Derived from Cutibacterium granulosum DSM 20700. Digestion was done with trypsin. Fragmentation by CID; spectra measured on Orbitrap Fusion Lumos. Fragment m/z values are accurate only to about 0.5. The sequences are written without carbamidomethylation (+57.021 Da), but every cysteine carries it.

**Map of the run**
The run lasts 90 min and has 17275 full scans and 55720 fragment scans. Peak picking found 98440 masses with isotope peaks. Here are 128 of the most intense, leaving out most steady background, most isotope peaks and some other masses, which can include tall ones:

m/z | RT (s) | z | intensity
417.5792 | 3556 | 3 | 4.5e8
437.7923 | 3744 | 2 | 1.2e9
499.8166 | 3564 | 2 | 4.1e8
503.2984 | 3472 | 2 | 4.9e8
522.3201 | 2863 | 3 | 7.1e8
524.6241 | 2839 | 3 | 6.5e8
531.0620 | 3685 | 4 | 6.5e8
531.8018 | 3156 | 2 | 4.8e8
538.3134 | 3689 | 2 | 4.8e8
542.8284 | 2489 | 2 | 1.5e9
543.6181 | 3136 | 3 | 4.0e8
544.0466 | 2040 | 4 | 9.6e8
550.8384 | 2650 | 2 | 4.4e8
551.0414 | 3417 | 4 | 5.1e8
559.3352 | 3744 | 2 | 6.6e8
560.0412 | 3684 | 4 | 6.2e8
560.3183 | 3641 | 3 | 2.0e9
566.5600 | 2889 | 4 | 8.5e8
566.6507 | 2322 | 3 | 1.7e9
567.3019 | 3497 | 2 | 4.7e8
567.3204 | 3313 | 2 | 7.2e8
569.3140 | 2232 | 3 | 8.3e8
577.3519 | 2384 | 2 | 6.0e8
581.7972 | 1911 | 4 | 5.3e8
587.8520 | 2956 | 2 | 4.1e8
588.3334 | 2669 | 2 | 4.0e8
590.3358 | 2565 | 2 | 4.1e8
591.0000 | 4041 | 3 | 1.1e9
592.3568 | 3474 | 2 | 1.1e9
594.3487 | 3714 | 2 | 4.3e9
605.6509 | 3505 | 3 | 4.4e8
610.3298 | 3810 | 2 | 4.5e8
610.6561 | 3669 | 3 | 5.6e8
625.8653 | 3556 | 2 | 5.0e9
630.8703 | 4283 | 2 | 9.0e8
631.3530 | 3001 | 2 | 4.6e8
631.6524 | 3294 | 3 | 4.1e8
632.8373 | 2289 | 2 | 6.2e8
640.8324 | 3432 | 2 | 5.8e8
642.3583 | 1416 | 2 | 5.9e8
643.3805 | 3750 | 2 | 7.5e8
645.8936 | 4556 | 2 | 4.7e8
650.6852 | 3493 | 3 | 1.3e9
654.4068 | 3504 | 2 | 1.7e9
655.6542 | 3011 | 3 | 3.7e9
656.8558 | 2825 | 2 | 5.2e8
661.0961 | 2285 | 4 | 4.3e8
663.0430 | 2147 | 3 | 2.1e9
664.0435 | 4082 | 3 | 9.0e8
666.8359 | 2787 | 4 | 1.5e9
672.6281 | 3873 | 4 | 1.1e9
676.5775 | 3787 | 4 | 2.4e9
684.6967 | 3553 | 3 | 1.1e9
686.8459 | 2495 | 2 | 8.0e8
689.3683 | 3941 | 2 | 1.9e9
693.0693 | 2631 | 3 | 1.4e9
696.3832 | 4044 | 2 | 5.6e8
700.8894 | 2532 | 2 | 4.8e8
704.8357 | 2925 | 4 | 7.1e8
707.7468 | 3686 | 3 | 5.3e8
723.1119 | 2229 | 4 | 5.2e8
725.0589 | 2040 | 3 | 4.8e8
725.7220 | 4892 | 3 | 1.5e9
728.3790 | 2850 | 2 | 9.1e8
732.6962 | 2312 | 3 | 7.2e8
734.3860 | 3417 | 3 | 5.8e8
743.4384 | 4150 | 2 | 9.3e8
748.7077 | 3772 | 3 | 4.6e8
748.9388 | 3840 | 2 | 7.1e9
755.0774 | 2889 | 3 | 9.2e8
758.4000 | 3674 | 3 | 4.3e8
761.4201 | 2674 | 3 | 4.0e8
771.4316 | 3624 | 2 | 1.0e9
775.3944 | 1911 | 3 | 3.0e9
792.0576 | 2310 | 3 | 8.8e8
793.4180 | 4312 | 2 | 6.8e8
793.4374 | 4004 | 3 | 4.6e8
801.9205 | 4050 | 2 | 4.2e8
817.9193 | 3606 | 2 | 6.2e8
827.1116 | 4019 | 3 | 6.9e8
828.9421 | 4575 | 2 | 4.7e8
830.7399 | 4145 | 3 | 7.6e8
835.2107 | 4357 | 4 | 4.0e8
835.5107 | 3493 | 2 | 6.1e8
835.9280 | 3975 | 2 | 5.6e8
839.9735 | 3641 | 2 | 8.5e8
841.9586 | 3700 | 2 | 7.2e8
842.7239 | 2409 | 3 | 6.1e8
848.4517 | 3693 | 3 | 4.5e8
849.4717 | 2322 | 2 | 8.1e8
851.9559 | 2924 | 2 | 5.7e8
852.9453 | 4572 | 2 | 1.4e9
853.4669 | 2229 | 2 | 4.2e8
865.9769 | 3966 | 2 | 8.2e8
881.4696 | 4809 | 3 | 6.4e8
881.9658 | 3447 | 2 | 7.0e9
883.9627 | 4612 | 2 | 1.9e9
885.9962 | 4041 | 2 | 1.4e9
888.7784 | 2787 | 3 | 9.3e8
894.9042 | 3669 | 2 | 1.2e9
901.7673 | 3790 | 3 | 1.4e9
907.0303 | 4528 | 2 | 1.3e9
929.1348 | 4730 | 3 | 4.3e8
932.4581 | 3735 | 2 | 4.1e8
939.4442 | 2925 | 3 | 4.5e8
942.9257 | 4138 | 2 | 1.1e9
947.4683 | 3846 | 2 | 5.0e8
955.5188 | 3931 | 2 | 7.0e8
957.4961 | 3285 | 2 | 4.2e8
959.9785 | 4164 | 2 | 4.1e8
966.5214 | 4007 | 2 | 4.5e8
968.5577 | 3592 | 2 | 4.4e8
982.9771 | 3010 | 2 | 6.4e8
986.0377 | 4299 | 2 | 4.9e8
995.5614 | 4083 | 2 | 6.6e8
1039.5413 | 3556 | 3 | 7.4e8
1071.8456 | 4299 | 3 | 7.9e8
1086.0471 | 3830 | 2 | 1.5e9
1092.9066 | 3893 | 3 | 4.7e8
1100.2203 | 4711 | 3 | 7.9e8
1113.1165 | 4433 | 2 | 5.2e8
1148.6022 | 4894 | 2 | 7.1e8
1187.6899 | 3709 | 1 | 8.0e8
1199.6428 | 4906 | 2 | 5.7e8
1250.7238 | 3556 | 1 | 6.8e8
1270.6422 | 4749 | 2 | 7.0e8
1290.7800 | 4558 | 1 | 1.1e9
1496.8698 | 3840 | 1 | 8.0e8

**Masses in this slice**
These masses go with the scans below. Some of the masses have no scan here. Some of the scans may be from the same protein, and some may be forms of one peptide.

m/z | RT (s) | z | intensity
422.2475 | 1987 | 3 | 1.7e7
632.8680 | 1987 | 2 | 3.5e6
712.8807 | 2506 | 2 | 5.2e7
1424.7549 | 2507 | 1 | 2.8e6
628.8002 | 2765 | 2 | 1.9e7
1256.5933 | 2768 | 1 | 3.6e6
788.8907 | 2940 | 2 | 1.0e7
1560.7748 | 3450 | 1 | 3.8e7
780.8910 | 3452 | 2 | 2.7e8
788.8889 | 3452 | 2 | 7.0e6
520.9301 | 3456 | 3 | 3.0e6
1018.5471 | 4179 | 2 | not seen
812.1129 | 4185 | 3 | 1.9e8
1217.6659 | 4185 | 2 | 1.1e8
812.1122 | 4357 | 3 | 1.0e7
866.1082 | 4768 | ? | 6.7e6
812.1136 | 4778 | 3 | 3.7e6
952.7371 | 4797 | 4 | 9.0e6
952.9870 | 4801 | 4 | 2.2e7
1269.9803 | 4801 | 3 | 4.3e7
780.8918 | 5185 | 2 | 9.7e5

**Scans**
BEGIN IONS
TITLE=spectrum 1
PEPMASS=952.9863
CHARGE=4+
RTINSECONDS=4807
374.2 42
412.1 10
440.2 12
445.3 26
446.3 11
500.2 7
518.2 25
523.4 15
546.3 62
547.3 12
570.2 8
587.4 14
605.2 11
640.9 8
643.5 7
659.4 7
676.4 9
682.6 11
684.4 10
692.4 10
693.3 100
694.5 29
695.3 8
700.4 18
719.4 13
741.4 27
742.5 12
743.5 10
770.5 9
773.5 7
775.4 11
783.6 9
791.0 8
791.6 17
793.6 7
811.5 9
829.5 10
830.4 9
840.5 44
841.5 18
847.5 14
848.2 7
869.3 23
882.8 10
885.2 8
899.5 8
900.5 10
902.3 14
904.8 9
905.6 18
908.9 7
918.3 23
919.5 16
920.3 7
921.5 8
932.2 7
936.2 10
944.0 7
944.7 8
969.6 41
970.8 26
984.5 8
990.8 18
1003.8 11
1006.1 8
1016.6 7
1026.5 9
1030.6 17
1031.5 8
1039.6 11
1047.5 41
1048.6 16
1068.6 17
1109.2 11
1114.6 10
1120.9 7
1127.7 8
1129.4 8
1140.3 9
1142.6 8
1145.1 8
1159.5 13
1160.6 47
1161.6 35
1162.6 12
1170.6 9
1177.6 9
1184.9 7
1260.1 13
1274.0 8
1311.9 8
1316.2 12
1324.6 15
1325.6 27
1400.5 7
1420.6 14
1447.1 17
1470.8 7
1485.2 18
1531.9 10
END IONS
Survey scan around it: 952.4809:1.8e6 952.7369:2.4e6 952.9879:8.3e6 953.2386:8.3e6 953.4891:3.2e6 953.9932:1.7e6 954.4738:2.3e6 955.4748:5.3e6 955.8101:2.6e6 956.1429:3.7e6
Possible peptides: {"SAVMESIEAEIPLVVCITEGVPVKDTAEFFTAAQR as its M+1 isotope": "75%", "anything else": "25%"}
Protein: Succinate--CoA ligase [ADP-forming] subunit alpha (sucD, U1EX27), if the peptide is right
Identified fragments: 374.2 = y3+; 445.3 = y4+; 546.3 = y5+; 693.3 = y6+; 840.5 = y7+; 969.6 = y8+; 791.0 = y14++; 984.5 = y18++; 518.2 = b5+; 847.5 = b8+; 1047.5 = b10+; 1160.6 = b11+; 1114.6 = b21++; 1420.6 = b27++; 676.4 = y6-NH3+; 500.2 = b5-H2O+; 1142.6 = b11-H2O+; 921.5 = b17++ or y25+++; 547.3 = y5+ isotope; 694.5 = y6+ isotope; 841.5 = y7+ isotope; 1048.6 = b10+ isotope; 1161.6 = b11+ isotope

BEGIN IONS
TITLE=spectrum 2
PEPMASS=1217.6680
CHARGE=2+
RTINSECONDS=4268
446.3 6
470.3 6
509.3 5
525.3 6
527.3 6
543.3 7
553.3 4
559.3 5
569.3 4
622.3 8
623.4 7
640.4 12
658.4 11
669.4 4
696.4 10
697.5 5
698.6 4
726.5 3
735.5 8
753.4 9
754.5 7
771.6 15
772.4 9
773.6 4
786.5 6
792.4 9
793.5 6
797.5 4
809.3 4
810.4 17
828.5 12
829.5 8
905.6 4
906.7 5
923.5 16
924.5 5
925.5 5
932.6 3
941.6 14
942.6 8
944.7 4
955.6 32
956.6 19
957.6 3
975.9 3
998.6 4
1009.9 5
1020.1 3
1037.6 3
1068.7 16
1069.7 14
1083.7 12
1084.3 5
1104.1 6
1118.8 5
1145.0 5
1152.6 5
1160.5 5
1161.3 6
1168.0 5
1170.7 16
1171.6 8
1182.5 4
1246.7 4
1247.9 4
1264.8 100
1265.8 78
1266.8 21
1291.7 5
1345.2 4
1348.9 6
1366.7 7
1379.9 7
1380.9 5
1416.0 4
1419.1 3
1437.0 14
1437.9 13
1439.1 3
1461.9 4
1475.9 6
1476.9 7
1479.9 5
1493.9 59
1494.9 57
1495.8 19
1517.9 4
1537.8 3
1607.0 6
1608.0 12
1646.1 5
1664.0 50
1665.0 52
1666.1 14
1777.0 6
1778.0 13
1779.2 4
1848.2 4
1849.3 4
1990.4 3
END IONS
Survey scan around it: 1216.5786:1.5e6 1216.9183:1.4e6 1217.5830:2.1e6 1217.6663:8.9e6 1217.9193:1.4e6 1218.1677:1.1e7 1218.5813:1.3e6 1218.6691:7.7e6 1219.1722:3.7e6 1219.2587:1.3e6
Possible peptides: {"DLGISTAIGIGGDPVIGTTHIDALK": "99%"}
Protein: Succinate--CoA ligase [ADP-forming] subunit alpha (sucD, U1EX27)
Identified fragments: 446.3 = y4+; 696.4 = y6+; 797.5 = y7+; 955.6 = y9+; 1068.7 = y10+; 1264.8 = y12+; 1379.9 = y13+; 1437.0 = y14+; 1493.9 = y15+; 1607.0 = y16+; 1664.0 = y17+; 1777.0 = y18+; 1848.2 = y19+; 658.4 = b7+; 771.6 = b8+; 828.5 = b9+; 941.6 = b10+; 998.6 = b11+; 1170.7 = b13+; 1366.7 = b15+; 1479.9 = b16+; 1246.7 = y12-H2O+; 1475.9 = y15-H2O+; 1476.9 = y15-NH3+; 1646.1 = y17-H2O+; 640.4 = b7-H2O+; 753.4 = b8-H2O+; 810.4 = b9-H2O+; 923.5 = b10-H2O+; 1037.6 = b12-H2O+; 1152.6 = b13-H2O+; 1348.9 = b15-H2O+; 1461.9 = b16-H2O+; 697.5 = y6+ isotope; 924.5 = b10-H2O+ isotope; 942.6 = b10+ isotope; 956.6 = y9+ isotope; 1069.7 = y10+ isotope; 1171.6 = b13+ isotope; 1265.8 = y12+ isotope; 1380.9 = y13+ isotope; 1437.9 = y14+ isotope; 1494.9 = y15+ isotope; 1665.0 = y17+ isotope; 1849.3 = y19+ isotope

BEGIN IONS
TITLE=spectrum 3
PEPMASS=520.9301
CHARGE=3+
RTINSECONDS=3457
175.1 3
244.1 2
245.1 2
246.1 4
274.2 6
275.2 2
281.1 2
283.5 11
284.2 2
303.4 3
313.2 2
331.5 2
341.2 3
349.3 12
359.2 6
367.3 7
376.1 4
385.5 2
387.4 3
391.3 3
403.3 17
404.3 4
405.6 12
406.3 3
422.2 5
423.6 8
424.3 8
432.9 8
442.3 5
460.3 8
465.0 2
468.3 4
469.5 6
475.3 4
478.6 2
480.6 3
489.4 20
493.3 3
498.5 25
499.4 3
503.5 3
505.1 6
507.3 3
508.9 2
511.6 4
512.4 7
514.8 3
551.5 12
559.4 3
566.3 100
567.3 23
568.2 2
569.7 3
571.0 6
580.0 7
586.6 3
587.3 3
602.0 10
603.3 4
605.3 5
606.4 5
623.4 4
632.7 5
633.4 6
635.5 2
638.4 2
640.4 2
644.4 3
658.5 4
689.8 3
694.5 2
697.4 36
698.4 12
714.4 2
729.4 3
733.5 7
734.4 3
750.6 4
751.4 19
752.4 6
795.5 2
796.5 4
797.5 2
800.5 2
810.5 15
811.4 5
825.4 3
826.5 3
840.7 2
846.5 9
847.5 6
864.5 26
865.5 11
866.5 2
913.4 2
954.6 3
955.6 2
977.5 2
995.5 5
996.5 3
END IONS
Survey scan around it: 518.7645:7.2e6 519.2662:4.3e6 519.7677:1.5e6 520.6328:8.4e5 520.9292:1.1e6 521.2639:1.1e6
Possible peptides: {"SGTLTYQLMYEVR": "99%"}
Protein: Succinate--CoA ligase [ADP-forming] subunit alpha (sucD, U1EX27)
Identified fragments: 175.1 = y1+; 274.2 = y2+; 403.3 = y3+; 566.3 = y4+; 697.4 = y5+; 349.3 = y5++; 810.5 = y6+; 405.6 = y6++; 551.5 = y8++; 602.0 = y9++; 246.1 = b3+; 359.2 = b4+; 460.3 = b5+; 623.4 = b6+; 751.4 = b7+; 864.5 = b8+; 995.5 = b9+; 498.5 = b9++; 341.2 = b4-H2O+; 442.3 = b5-H2O+; 846.5 = b8-H2O+; 489.4 = b9-H2O++; 404.3 = y3+ isotope; 567.3 = y4+ isotope; 698.4 = y5+ isotope; 752.4 = b7+ isotope; 811.4 = y6+ isotope; 847.5 = b8-H2O+ isotope; 865.5 = b8+ isotope; 996.5 = b9+ isotope

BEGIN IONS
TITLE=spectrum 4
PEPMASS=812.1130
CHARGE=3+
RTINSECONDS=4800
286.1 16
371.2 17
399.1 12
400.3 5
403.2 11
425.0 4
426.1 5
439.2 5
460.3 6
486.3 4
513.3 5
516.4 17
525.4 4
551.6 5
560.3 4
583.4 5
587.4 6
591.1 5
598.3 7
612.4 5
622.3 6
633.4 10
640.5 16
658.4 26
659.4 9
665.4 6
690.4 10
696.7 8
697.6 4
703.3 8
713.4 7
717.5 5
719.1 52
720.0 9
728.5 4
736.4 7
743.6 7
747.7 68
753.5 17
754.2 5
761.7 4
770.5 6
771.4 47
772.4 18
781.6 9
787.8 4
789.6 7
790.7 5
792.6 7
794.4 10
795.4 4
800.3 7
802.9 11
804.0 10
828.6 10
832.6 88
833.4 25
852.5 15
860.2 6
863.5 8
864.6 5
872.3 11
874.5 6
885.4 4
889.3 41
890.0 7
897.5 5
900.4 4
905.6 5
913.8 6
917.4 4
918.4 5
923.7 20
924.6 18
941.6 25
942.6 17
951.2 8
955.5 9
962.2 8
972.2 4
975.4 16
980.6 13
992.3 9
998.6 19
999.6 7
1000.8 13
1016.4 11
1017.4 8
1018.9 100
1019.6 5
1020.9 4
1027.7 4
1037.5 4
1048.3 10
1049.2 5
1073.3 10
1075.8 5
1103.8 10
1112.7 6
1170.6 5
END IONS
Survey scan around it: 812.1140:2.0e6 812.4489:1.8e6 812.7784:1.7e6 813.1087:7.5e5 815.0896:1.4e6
The same neutral mass as scan 2, in a different charge state, but 9 min later. The peaks in common include scan 2's b7+, b8+, b9+, b10+, b11+, b13+ and y9+.
Possible peptides: {"DLGISTAIGIGGDPVIGTTHIDALK": "99%"}
Protein: Succinate--CoA ligase [ADP-forming] subunit alpha (sucD, U1EX27)
Identified fragments: 955.5 = y9+; 633.4 = y12++; 690.4 = y13++; 719.1 = y14++; 747.7 = y15++; 832.6 = y17++; 889.3 = y18++; 975.4 = y20++; 1018.9 = y21++; 1103.8 = y23++; 286.1 = b3+; 399.1 = b4+; 486.3 = b5+; 658.4 = b7+; 771.4 = b8+; 828.6 = b9+; 941.6 = b10+; 998.6 = b11+; 1170.6 = b13+; 753.5 = b8-H2O+; 980.6 = b11-H2O+; 371.2 = a4+; 659.4 = b7+ isotope; 772.4 = b8+ isotope; 942.6 = b10+ isotope; 999.6 = b11+ isotope

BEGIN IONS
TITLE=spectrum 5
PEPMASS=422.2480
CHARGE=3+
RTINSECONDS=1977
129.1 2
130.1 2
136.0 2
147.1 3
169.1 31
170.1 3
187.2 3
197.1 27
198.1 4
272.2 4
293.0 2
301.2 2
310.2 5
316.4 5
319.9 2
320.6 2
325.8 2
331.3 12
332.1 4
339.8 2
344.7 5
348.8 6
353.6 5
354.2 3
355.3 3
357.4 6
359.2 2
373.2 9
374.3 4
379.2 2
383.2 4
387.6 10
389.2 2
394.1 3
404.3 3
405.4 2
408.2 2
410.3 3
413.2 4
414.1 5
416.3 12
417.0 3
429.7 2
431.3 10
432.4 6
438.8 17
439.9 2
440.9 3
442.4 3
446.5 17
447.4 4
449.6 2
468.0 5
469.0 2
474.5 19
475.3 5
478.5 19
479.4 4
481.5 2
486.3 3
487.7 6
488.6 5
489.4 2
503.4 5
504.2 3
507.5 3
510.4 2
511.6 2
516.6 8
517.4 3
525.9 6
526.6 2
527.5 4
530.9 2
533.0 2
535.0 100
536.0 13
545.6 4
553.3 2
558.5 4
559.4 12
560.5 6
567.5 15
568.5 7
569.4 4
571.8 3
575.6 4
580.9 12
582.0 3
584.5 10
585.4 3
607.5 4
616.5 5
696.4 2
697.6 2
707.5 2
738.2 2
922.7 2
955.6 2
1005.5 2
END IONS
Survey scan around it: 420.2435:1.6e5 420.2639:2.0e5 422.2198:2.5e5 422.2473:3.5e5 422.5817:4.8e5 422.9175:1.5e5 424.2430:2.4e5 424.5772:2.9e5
Relative to scan 2, the neutral mass is about 1169.60 Da lighter. Shared peaks include scan 2's y4+, y6+ and y9+. Shifted by that mass: that scan's b15+ to 197.1 (b2+ here), b16+ to 310.2 (b3+ here).
Possible peptides: {"PVIGTTHIDALK": "99%"}
Protein: Succinate--CoA ligase [ADP-forming] subunit alpha (sucD, U1EX27)
Identified fragments: 147.1 = y1+; 331.3 = y3+; 446.5 = y4+; 559.4 = y5+; 696.4 = y6+; 955.6 = y9+; 478.5 = y9++; 535.0 = y10++; 584.5 = y11++; 197.1 = b2+; 310.2 = b3+; 1005.5 = b10+; 169.1 = a2+; 416.3 = precursor-H2O+++; 447.4 = y4+ isotope; 560.5 = y5+ isotope

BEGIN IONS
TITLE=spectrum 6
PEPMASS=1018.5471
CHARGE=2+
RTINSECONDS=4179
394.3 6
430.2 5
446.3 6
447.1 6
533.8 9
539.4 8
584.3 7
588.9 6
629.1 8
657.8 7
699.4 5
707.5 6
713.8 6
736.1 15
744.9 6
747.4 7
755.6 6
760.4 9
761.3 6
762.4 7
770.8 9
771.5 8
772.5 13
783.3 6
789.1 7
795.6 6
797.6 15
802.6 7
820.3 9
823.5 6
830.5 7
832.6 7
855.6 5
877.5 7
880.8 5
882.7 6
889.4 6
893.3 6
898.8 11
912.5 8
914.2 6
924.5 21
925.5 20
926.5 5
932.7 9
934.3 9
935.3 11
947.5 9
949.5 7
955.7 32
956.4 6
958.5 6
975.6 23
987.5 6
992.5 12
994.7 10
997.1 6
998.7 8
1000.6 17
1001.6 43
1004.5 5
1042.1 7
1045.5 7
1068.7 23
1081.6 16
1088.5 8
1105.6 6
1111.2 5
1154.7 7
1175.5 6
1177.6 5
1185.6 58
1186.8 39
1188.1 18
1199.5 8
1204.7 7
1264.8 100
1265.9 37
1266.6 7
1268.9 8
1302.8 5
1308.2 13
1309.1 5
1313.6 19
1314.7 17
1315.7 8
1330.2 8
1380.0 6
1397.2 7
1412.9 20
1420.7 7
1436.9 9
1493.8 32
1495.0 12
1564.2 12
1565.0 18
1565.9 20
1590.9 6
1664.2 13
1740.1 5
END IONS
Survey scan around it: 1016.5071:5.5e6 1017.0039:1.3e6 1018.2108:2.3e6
Compared with scan 4, this peptide measures about 398.24 Da lighter. The peaks in common include that scan's y9+ and y17++. Shifted by that mass: that scan's b13+ to 772.5 (b9+ here).
Possible peptides: {"STAIGIGGDPVIGTTHIDALK": "90%"}
Protein: Succinate--CoA ligase [ADP-forming] subunit alpha (sucD, U1EX27)
Identified fragments: 446.3 = y4+; 797.6 = y7+; 898.8 = y8+; 955.7 = y9+; 1068.7 = y10+; 1264.8 = y12+; 1436.9 = y14+; 1493.8 = y15+; 832.6 = y17++; 772.5 = b9+; 1081.6 = b12+; 1590.9 = b17+; 1265.9 = y12+ isotope; 1495.0 = y15+ isotope

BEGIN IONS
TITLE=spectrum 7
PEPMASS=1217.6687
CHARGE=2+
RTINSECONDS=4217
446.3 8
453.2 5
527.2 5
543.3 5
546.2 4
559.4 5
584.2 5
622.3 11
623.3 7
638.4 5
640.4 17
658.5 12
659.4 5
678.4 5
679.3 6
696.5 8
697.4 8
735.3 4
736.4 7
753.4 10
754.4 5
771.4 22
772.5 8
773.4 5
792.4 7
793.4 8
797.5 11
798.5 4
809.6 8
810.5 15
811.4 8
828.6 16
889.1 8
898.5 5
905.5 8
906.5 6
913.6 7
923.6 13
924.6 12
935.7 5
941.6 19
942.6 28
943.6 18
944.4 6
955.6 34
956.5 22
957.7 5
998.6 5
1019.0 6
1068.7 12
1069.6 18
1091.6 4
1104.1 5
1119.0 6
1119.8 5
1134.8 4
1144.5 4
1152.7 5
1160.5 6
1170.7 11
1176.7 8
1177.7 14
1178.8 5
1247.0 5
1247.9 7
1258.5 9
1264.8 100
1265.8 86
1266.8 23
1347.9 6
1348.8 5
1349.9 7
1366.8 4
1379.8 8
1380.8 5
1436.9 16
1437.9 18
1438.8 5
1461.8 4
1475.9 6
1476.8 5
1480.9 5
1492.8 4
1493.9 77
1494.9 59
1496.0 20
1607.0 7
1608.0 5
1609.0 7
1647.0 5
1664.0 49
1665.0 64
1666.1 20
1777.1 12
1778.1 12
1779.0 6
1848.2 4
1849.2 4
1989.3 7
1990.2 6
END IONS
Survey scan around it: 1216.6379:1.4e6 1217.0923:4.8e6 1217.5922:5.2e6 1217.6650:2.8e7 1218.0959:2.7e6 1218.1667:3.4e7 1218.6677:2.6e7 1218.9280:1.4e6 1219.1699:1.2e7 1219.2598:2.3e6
The same precursor as scan 2. Shared peaks include scan 2's y10+, y12+, y13+, y14+, y15+, y16+, y17+ and y18+.
Possible peptides: {"DLGISTAIGIGGDPVIGTTHIDALK": "99%"}
Protein: Succinate--CoA ligase [ADP-forming] subunit alpha (sucD, U1EX27)
Identified fragments: 446.3 = y4+; 696.5 = y6+; 797.5 = y7+; 898.5 = y8+; 955.6 = y9+; 1068.7 = y10+; 1264.8 = y12+; 1379.8 = y13+; 1436.9 = y14+; 1493.9 = y15+; 1607.0 = y16+; 1664.0 = y17+; 1777.1 = y18+; 889.1 = y18++; 658.5 = b7+; 771.4 = b8+; 828.6 = b9+; 941.6 = b10+; 998.6 = b11+; 1170.7 = b13+; 1366.8 = b15+; 1989.3 = b21+; 1247.9 = y12-NH3+; 1475.9 = y15-H2O+; 1647.0 = y17-NH3+; 640.4 = b7-H2O+; 753.4 = b8-H2O+; 810.5 = b9-H2O+; 923.6 = b10-H2O+; 1152.7 = b13-H2O+; 1461.8 = b16-H2O+; 913.6 = a10+; 659.4 = b7+ isotope; 754.4 = b8-H2O+ isotope; 772.5 = b8+ isotope; 798.5 = y7+ isotope; 811.4 = b9-H2O+ isotope; 956.5 = y9+ isotope; 1265.8 = y12+ isotope; 1380.8 = y13+ isotope; 1494.9 = y15+ isotope; 1608.0 = y16+ isotope; 1778.1 = y18+ isotope; 1990.2 = b21+ isotope

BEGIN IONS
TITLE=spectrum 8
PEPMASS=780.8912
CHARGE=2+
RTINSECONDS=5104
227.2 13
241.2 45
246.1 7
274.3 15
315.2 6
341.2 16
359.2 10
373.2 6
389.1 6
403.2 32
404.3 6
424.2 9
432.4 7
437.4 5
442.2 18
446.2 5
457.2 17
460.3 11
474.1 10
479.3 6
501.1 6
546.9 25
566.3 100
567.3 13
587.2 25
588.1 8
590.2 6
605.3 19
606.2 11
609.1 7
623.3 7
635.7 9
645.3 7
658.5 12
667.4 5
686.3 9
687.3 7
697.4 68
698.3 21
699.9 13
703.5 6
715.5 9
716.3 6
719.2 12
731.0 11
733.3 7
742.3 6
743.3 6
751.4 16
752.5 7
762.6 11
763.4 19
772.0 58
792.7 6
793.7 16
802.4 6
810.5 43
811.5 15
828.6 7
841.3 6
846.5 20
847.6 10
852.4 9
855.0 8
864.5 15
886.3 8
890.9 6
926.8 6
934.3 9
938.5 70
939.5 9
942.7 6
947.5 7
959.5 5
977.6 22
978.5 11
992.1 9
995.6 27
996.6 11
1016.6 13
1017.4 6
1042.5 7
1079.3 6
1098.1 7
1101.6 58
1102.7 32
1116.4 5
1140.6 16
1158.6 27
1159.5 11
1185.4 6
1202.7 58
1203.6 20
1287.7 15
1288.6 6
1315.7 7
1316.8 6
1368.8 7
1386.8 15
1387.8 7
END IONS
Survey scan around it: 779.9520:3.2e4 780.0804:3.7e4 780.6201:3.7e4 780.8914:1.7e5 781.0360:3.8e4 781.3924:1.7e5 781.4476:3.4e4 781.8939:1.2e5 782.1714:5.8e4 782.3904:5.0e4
The same neutral mass as scan 3, at another charge, but 27 min later. Shared peaks include that scan's b7+, b8+, b9+, y2+, y3+, y4+, y5+ and y6+.
Possible peptides: {"SGTLTYQLMYEVR": "99%"}
Protein: Succinate--CoA ligase [ADP-forming] subunit alpha (sucD, U1EX27)
Identified fragments: 274.3 = y2+; 403.2 = y3+; 566.3 = y4+; 697.4 = y5+; 810.5 = y6+; 938.5 = y7+; 1101.6 = y8+; 1202.7 = y9+; 1315.7 = y10+; 658.5 = y10++; 246.1 = b3+; 359.2 = b4+; 460.3 = b5+; 623.3 = b6+; 751.4 = b7+; 864.5 = b8+; 995.6 = b9+; 1158.6 = b10+; 1287.7 = b11+; 1386.8 = b12+; 341.2 = b4-H2O+; 605.3 = b6-H2O+; 846.5 = b8-H2O+; 977.6 = b9-H2O+; 1140.6 = b10-H2O+; 1368.8 = b12-H2O+; 432.4 = a5+; 772.0 = precursor-H2O++; 404.3 = y3+ isotope; 567.3 = y4+ isotope; 698.3 = y5+ isotope; 752.5 = b7+ isotope; 811.5 = y6+ isotope; 847.6 = b8-H2O+ isotope; 939.5 = y7+ isotope; 996.6 = b9+ isotope; 1102.7 = y8+ isotope; 1159.5 = b10+ isotope; 1203.6 = y9+ isotope; 1288.6 = b11+ isotope; 1316.8 = y10+ isotope; 1387.8 = b12+ isotope

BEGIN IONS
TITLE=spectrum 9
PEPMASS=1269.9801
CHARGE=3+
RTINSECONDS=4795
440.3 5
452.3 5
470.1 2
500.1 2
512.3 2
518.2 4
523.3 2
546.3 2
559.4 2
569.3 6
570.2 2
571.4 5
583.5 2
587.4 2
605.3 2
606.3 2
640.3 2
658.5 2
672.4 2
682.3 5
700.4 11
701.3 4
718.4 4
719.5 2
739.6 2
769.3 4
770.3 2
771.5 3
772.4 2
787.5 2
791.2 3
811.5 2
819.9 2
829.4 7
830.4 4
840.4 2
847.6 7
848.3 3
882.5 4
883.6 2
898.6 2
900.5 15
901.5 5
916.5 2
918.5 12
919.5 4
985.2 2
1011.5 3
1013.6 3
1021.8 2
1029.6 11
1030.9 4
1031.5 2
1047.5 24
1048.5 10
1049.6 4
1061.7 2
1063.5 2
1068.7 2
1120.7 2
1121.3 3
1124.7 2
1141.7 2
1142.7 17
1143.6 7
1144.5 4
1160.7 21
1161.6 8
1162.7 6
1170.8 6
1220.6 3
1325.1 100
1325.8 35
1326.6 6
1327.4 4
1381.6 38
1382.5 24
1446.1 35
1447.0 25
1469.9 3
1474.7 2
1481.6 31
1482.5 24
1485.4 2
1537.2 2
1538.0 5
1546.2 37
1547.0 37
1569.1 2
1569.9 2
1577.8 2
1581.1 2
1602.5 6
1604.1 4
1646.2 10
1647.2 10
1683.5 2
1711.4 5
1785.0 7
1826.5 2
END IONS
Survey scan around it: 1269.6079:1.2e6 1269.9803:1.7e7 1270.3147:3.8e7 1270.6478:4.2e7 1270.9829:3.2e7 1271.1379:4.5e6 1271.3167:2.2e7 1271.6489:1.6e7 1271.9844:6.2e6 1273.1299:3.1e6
Possible peptides: {"SAVMESIEAEIPLVVCITEGVPVKDTAEFFTAAQR": "90%"}
Protein: Succinate--CoA ligase [ADP-forming] subunit alpha (sucD, U1EX27)
Identified fragments: 571.4 = y10++; 791.2 = y14++; 1120.7 = y20++; 1325.1 = y24++; 1381.6 = y25++; 1446.1 = y26++; 1481.6 = y27++; 1546.2 = y28++; 1602.5 = y29++; 1646.2 = y30++; 518.2 = b5+; 605.3 = b6+; 718.4 = b7+; 847.6 = b8+; 918.5 = b9+; 1047.5 = b10+; 1160.7 = b11+; 1469.9 = b14+; 700.4 = b7-H2O+; 829.4 = b8-H2O+; 900.5 = b9-H2O+; 1029.6 = b10-H2O+; 1142.7 = b11-H2O+; 701.3 = b7-H2O+ isotope; 719.5 = b7+ isotope; 830.4 = b8-H2O+ isotope; 901.5 = b9-H2O+ isotope; 919.5 = b9+ isotope; 1048.5 = b10+ isotope; 1143.6 = b11-H2O+ isotope; 1161.6 = b11+ isotope

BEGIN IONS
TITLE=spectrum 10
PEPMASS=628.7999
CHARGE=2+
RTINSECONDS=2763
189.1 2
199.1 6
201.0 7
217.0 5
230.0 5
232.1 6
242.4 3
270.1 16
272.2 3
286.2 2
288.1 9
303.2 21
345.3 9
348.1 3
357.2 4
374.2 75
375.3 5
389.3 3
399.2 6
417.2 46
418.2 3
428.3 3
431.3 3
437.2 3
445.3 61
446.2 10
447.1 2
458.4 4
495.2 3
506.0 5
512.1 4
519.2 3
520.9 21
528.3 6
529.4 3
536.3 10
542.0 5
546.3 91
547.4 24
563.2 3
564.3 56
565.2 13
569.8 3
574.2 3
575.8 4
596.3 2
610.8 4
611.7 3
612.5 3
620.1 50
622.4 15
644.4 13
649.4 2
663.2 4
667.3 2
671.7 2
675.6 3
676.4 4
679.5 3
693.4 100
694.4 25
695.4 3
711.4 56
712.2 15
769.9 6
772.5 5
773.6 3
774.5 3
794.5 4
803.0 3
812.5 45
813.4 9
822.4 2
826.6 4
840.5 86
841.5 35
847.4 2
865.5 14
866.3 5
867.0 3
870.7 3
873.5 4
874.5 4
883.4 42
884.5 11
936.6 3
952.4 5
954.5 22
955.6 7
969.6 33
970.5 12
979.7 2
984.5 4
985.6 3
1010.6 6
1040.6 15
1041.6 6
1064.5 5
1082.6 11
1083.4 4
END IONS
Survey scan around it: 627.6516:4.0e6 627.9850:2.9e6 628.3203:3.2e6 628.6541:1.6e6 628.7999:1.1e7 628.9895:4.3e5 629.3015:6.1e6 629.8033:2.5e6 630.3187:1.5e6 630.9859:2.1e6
Possible peptides: {"DTAEFFTAAQR": "99%"}
Protein: Succinate--CoA ligase [ADP-forming] subunit alpha (sucD, U1EX27)
Identified fragments: 303.2 = y2+; 374.2 = y3+; 445.3 = y4+; 546.3 = y5+; 693.4 = y6+; 840.5 = y7+; 969.6 = y8+; 1040.6 = y9+; 520.9 = y9++; 217.0 = b2+; 288.1 = b3+; 417.2 = b4+; 564.3 = b5+; 711.4 = b6+; 812.5 = b7+; 883.4 = b8+; 954.5 = b9+; 1082.6 = b10+; 286.2 = y2-NH3+; 357.2 = y3-NH3+; 428.3 = y4-NH3+; 528.3 = y5-H2O+; 822.4 = y7-H2O+; 199.1 = b2-H2O+; 270.1 = b3-H2O+; 399.2 = b4-H2O+; 865.5 = b8-H2O+; 1064.5 = b10-H2O+; 189.1 = a2+; 389.3 = a4+; 536.3 = a5+; 620.1 = precursor-H2O++; 375.3 = y3+ isotope; 418.2 = b4+ isotope; 446.2 = y4+ isotope; 529.4 = y5-H2O+ isotope; 547.4 = y5+ isotope; 565.2 = b5+ isotope; 694.4 = y6+ isotope; 712.2 = b6+ isotope; 813.4 = b7+ isotope; 841.5 = y7+ isotope; 866.3 = b8-H2O+ isotope; 884.5 = b8+ isotope; 955.6 = b9+ isotope; 970.5 = y8+ isotope; 1041.6 = y9+ isotope

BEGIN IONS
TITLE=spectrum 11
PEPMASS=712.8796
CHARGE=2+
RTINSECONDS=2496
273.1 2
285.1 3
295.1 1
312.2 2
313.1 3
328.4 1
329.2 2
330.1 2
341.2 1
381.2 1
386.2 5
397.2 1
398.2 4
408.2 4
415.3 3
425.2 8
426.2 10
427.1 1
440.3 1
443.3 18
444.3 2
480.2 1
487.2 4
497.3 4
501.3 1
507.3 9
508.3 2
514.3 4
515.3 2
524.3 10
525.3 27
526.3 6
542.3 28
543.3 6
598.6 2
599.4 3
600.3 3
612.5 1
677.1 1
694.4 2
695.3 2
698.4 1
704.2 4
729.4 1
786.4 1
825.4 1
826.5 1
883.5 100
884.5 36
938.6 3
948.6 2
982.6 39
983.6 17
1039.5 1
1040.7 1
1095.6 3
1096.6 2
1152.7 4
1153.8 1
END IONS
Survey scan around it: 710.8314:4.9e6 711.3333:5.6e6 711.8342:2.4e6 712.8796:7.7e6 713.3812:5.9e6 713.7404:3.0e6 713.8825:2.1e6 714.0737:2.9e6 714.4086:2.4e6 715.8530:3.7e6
Possible peptides: {"SNAGIVPADITGPGR": "99%"}
Protein: Succinate--CoA ligase [ADP-forming] subunit alpha (sucD, U1EX27)
Identified fragments: 329.2 = y3+; 386.2 = y4+; 487.2 = y5+; 600.3 = y6+; 883.5 = y9+; 982.6 = y10+; 1095.6 = y11+; 1152.7 = y12+; 273.1 = b3+; 330.1 = b4+; 443.3 = b5+; 542.3 = b6+; 938.6 = b10+; 1096.6 = b12+; 313.1 = b4-NH3+; 425.2 = b5-H2O+; 426.2 = b5-NH3+; 524.3 = b6-H2O+; 525.3 = b6-NH3+; 415.3 = a5+; 514.3 = a6+; 427.1 = b5-NH3+ isotope; 444.3 = b5+ isotope; 526.3 = b6-NH3+ isotope; 543.3 = b6+ isotope; 884.5 = y9+ isotope; 983.6 = y10+ isotope; 1153.8 = y12+ isotope

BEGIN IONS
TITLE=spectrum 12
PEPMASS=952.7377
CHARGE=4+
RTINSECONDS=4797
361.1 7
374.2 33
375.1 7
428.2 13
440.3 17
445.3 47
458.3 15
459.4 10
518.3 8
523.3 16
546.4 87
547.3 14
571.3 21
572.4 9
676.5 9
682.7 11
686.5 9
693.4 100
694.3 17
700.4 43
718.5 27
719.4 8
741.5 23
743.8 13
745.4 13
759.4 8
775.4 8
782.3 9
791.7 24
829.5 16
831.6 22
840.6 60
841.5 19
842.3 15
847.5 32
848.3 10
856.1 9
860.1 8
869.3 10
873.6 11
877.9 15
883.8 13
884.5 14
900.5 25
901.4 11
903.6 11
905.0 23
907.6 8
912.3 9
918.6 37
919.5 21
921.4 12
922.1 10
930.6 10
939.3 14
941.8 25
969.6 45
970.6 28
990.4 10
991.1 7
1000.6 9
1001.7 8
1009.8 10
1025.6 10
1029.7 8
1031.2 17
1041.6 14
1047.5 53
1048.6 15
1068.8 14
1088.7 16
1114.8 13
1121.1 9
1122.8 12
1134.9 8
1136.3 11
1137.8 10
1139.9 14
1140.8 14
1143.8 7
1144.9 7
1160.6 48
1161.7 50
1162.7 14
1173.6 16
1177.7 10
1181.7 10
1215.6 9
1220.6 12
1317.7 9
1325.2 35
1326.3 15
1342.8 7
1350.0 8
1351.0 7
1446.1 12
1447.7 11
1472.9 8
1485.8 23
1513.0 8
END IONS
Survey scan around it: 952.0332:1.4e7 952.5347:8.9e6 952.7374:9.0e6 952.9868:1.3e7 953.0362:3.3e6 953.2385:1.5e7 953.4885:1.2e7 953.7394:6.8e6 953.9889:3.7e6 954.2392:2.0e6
The same neutral mass as scan 9, in a different charge state and at about the same time. The peaks in common include that scan's b5+, b7+, b8+, b9+, b10+, b11+ and y26++.
Possible peptides: {"SAVMESIEAEIPLVVCITEGVPVKDTAEFFTAAQR": "98%"}
Protein: Succinate--CoA ligase [ADP-forming] subunit alpha (sucD, U1EX27)
Identified fragments: 374.2 = y3+; 445.3 = y4+; 546.4 = y5+; 693.4 = y6+; 840.6 = y7+; 969.6 = y8+; 1446.1 = y26++; 518.3 = b5+; 718.5 = b7+; 847.5 = b8+; 918.6 = b9+; 1047.5 = b10+; 1160.6 = b11+; 1114.8 = b21++; 700.4 = b7-H2O+; 829.5 = b8-H2O+; 900.5 = b9-H2O+; 1342.8 = a13+; 921.4 = y25+++ or b17++; 375.1 = y3+ isotope; 547.3 = y5+ isotope; 694.3 = y6+ isotope; 719.4 = b7+ isotope; 841.5 = y7+ isotope; 901.4 = b9-H2O+ isotope; 919.5 = b9+ isotope; 970.6 = y8+ isotope; 1048.6 = b10+ isotope

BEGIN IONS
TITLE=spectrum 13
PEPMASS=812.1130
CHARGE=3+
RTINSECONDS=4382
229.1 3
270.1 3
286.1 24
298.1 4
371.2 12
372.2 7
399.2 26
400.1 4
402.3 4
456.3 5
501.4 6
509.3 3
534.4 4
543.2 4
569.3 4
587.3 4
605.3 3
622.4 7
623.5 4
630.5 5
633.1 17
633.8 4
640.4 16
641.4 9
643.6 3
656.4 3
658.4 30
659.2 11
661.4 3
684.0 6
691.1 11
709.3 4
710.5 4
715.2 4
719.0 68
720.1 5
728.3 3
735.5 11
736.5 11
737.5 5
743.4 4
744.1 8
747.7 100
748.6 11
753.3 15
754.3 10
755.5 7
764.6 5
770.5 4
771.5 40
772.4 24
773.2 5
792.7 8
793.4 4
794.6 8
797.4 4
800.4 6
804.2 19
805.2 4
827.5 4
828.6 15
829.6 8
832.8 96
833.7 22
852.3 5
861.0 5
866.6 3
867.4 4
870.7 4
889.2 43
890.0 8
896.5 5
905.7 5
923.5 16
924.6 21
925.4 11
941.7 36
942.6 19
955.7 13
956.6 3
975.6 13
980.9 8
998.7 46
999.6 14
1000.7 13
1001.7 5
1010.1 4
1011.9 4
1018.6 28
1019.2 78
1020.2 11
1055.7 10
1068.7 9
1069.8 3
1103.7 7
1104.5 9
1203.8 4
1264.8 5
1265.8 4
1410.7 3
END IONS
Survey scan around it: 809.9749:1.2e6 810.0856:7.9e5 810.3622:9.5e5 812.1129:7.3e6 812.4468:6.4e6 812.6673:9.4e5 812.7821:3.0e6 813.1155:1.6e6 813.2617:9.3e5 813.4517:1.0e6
Same precursor as scan 4, but 7 min earlier. The peaks in common include scan 4's y9+, y12++, y14++, y15++, y17++, y18++, y21++ and y23++.
Possible peptides: {"DLGISTAIGIGGDPVIGTTHIDALK": "99%"}
Protein: Succinate--CoA ligase [ADP-forming] subunit alpha (sucD, U1EX27)
Identified fragments: 797.4 = y7+; 955.7 = y9+; 1068.7 = y10+; 1264.8 = y12+; 633.1 = y12++; 719.0 = y14++; 747.7 = y15++; 804.2 = y16++; 832.8 = y17++; 889.2 = y18++; 924.6 = y19++; 1018.6 = y21++; 1103.7 = y23++; 229.1 = b2+; 286.1 = b3+; 399.2 = b4+; 587.3 = b6+; 658.4 = b7+; 771.5 = b8+; 828.6 = b9+; 941.7 = b10+; 998.7 = b11+; 1055.7 = b12+; 684.0 = b15++; 640.4 = b7-H2O+; 923.5 = b10-H2O+; 371.2 = a4+; 400.1 = b4+ isotope; 641.4 = b7-H2O+ isotope; 659.2 = b7+ isotope; 772.4 = b8+ isotope; 829.6 = b9+ isotope; 942.6 = b10+ isotope; 956.6 = y9+ isotope; 999.6 = b11+ isotope; 1069.8 = y10+ isotope; 1265.8 = y12+ isotope

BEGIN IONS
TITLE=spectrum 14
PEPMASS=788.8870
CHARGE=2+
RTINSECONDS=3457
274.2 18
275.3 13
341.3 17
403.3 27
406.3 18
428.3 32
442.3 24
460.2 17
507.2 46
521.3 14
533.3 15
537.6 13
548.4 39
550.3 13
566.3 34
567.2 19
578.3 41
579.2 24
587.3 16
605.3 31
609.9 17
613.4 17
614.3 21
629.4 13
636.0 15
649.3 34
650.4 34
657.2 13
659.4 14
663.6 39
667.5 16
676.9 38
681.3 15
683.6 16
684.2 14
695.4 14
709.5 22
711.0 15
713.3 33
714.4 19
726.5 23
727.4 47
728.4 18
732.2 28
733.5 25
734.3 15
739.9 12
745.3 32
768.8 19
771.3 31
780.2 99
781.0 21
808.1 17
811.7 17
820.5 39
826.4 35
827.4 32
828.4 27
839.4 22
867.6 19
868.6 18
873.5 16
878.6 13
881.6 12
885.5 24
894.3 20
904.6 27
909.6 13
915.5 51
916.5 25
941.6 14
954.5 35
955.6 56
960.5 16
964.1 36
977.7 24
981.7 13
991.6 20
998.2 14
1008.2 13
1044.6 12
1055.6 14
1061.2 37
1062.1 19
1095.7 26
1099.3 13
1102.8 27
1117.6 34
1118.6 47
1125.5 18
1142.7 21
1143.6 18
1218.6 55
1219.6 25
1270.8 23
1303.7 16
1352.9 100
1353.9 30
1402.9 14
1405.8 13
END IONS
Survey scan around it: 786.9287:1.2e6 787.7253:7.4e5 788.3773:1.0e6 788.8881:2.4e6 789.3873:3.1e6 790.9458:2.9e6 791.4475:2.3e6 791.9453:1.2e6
Relative to scan 3, this peptide measures about 15.99 Da heavier. The peaks in common include scan 3's b5+, y2+, y3+ and y4+. Shifted by that mass, divided by the ion's charge: scan 3's y5+ to 713.3, y6+ to 826.4, y9++ to 609.9.
Possible peptides: {"SGTLTYQLM[Oxidation]YEVR": "99%"}
Protein: Succinate--CoA ligase [ADP-forming] subunit alpha (sucD, U1EX27)
Identified fragments: 274.2 = y2+; 403.3 = y3+; 566.3 = y4+; 713.3 = y5+; 826.4 = y6+; 954.5 = y7+; 1117.6 = y8+; 1218.6 = y9+; 609.9 = y9++; 745.3 = y12++; 460.2 = b5+; 1303.7 = b11+; 442.3 = b5-H2O+; 605.3 = b6-H2O+; 780.2 = precursor-H2O++; 714.4 = y5+ isotope; 1219.6 = y9+ isotope

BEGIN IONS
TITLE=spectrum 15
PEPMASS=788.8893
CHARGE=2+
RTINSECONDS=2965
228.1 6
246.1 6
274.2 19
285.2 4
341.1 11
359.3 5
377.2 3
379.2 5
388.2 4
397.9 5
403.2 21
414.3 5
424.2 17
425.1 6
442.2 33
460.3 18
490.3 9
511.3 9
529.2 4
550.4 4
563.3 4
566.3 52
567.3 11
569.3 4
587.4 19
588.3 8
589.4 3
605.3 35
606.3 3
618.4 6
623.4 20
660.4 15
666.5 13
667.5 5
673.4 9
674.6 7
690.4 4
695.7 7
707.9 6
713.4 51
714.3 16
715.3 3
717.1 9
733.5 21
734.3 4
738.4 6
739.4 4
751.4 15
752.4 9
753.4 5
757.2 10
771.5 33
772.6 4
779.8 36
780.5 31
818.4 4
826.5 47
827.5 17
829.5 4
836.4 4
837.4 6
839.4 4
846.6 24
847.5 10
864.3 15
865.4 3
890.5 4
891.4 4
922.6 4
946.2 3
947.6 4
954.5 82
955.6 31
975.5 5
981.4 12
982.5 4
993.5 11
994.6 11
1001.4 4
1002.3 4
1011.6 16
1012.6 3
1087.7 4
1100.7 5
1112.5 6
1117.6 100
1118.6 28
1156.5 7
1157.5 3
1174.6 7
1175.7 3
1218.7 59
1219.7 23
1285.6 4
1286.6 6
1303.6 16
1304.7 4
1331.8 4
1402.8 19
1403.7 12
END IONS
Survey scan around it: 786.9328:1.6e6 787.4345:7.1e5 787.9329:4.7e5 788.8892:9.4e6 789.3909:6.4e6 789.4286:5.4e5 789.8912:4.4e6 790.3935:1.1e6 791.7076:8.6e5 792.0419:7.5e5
Same precursor as scan 14, but 8 min earlier. Recurring here: that scan's y2+, y3+, y4+, y5+, y6+, y7+, y8+ and y9+.
Possible peptides: {"SGTLTYQLM[Oxidation]YEVR": "99%"}
Protein: Succinate--CoA ligase [ADP-forming] subunit alpha (sucD, U1EX27)
Identified fragments: 274.2 = y2+; 403.2 = y3+; 566.3 = y4+; 713.4 = y5+; 826.5 = y6+; 954.5 = y7+; 1117.6 = y8+; 1218.7 = y9+; 1331.8 = y10+; 666.5 = y10++; 717.1 = y11++; 246.1 = b3+; 359.3 = b4+; 460.3 = b5+; 623.4 = b6+; 751.4 = b7+; 1011.6 = b9+; 1174.6 = b10+; 1303.6 = b11+; 1402.8 = b12+; 228.1 = b3-H2O+; 341.1 = b4-H2O+; 442.2 = b5-H2O+; 605.3 = b6-H2O+; 733.5 = b7-H2O+; 846.6 = b8-H2O+; 993.5 = b9-H2O+; 994.6 = b9-NH3+; 1156.5 = b10-H2O+; 1285.6 = b11-H2O+; 1286.6 = b11-NH3+; 779.8 = precursor-H2O++; 567.3 = y4+ isotope; 606.3 = b6-H2O+ isotope; 714.3 = y5+ isotope; 752.4 = b7+ isotope; 827.5 = y6+ isotope; 955.6 = y7+ isotope; 1012.6 = b9+ isotope; 1118.6 = y8+ isotope; 1175.7 = b10+ isotope; 1219.7 = y9+ isotope; 1304.7 = b11+ isotope; 1403.7 = b12+ isotope

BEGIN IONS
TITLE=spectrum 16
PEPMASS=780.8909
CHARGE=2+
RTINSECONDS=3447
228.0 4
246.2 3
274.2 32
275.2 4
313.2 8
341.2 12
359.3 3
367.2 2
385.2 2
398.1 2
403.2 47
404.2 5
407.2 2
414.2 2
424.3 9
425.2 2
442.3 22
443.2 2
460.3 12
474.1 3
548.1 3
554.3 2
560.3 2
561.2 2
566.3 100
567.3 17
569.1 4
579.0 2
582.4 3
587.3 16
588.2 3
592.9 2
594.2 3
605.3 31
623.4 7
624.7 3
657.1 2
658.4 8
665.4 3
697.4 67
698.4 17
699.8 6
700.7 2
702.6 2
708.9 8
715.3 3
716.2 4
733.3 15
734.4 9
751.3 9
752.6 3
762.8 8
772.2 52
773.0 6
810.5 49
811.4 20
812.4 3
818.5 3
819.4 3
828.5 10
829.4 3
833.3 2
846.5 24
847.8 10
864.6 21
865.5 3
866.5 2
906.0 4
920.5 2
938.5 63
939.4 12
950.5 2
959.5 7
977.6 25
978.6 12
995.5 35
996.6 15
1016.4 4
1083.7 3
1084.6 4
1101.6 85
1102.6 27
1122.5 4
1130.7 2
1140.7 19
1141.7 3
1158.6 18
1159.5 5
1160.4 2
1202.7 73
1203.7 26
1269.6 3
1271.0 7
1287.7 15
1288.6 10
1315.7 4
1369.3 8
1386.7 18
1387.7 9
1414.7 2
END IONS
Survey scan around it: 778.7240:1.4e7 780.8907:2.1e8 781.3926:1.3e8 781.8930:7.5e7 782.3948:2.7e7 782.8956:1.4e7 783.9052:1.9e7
The same precursor as scan 8, but 28 min earlier. Shared peaks include scan 8's y4+, y5+, y6+, y7+, y8+, y9+, y10+ and y10++.
Possible peptides: {"SGTLTYQLMYEVR": "99%"}
Protein: Succinate--CoA ligase [ADP-forming] subunit alpha (sucD, U1EX27)
Identified fragments: 274.2 = y2+; 403.2 = y3+; 566.3 = y4+; 697.4 = y5+; 810.5 = y6+; 938.5 = y7+; 1101.6 = y8+; 1202.7 = y9+; 1315.7 = y10+; 658.4 = y10++; 708.9 = y11++; 246.2 = b3+; 359.3 = b4+; 460.3 = b5+; 623.4 = b6+; 751.3 = b7+; 995.5 = b9+; 1158.6 = b10+; 1287.7 = b11+; 1386.7 = b12+; 385.2 = y3-H2O+; 920.5 = y7-H2O+; 1084.6 = y8-NH3+; 341.2 = b4-H2O+; 442.3 = b5-H2O+; 605.3 = b6-H2O+; 733.3 = b7-H2O+; 846.5 = b8-H2O+; 977.6 = b9-H2O+; 1269.6 = b11-H2O+; 772.2 = precursor-H2O++; 404.2 = y3+ isotope; 443.2 = b5-H2O+ isotope; 567.3 = y4+ isotope; 698.4 = y5+ isotope; 811.4 = y6+ isotope; 939.4 = y7+ isotope; 978.6 = b9-H2O+ isotope; 996.6 = b9+ isotope; 1102.6 = y8+ isotope; 1159.5 = b10+ isotope; 1203.7 = y9+ isotope; 1288.6 = b11+ isotope; 1387.7 = b12+ isotope

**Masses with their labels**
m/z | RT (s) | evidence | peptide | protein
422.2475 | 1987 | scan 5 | PVIGTTHIDALK | sucD
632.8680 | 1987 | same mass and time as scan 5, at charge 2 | PVIGTTHIDALK | sucD
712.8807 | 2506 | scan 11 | SNAGIVPADITGPGR | sucD
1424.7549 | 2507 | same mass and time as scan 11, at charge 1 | SNAGIVPADITGPGR | sucD
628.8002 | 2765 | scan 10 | DTAEFFTAAQR | sucD
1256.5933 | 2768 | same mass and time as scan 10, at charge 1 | DTAEFFTAAQR | sucD
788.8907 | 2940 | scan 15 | SGTLTYQLM[Oxidation]YEVR | sucD
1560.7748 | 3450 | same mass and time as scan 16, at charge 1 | SGTLTYQLMYEVR | sucD
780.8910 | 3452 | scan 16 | SGTLTYQLMYEVR | sucD
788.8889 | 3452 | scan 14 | SGTLTYQLM[Oxidation]YEVR | sucD
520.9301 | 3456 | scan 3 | SGTLTYQLMYEVR | sucD
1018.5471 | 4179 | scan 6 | STAIGIGGDPVIGTTHIDALK | sucD
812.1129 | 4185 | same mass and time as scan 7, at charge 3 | DLGISTAIGIGGDPVIGTTHIDALK | sucD
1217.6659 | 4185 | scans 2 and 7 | DLGISTAIGIGGDPVIGTTHIDALK | sucD
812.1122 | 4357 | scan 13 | DLGISTAIGIGGDPVIGTTHIDALK | sucD
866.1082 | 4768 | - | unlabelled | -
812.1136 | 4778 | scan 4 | DLGISTAIGIGGDPVIGTTHIDALK | sucD
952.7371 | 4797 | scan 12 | SAVMESIEAEIPLVVCITEGVPVKDTAEFFTAAQR | sucD
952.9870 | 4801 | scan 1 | SAVMESIEAEIPLVVCITEGVPVKDTAEFFTAAQR as its M+1 isotope (uncertain) | sucD, if the peptide is right
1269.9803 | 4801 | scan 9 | SAVMESIEAEIPLVVCITEGVPVKDTAEFFTAAQR | sucD
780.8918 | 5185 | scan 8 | SGTLTYQLMYEVR | sucD

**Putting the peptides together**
- Scans 2, 3, 4, 5, 6, 7, 8, 9, 10, 11, 12, 13, 14, 15 and 16: 7 peptides of Succinate--CoA ligase [ADP-forming] subunit alpha (sucD, U1EX27). These scans cover residues 85-119, 139-153 and 160-197 of its 297 residues. Scan 1 may belong here too.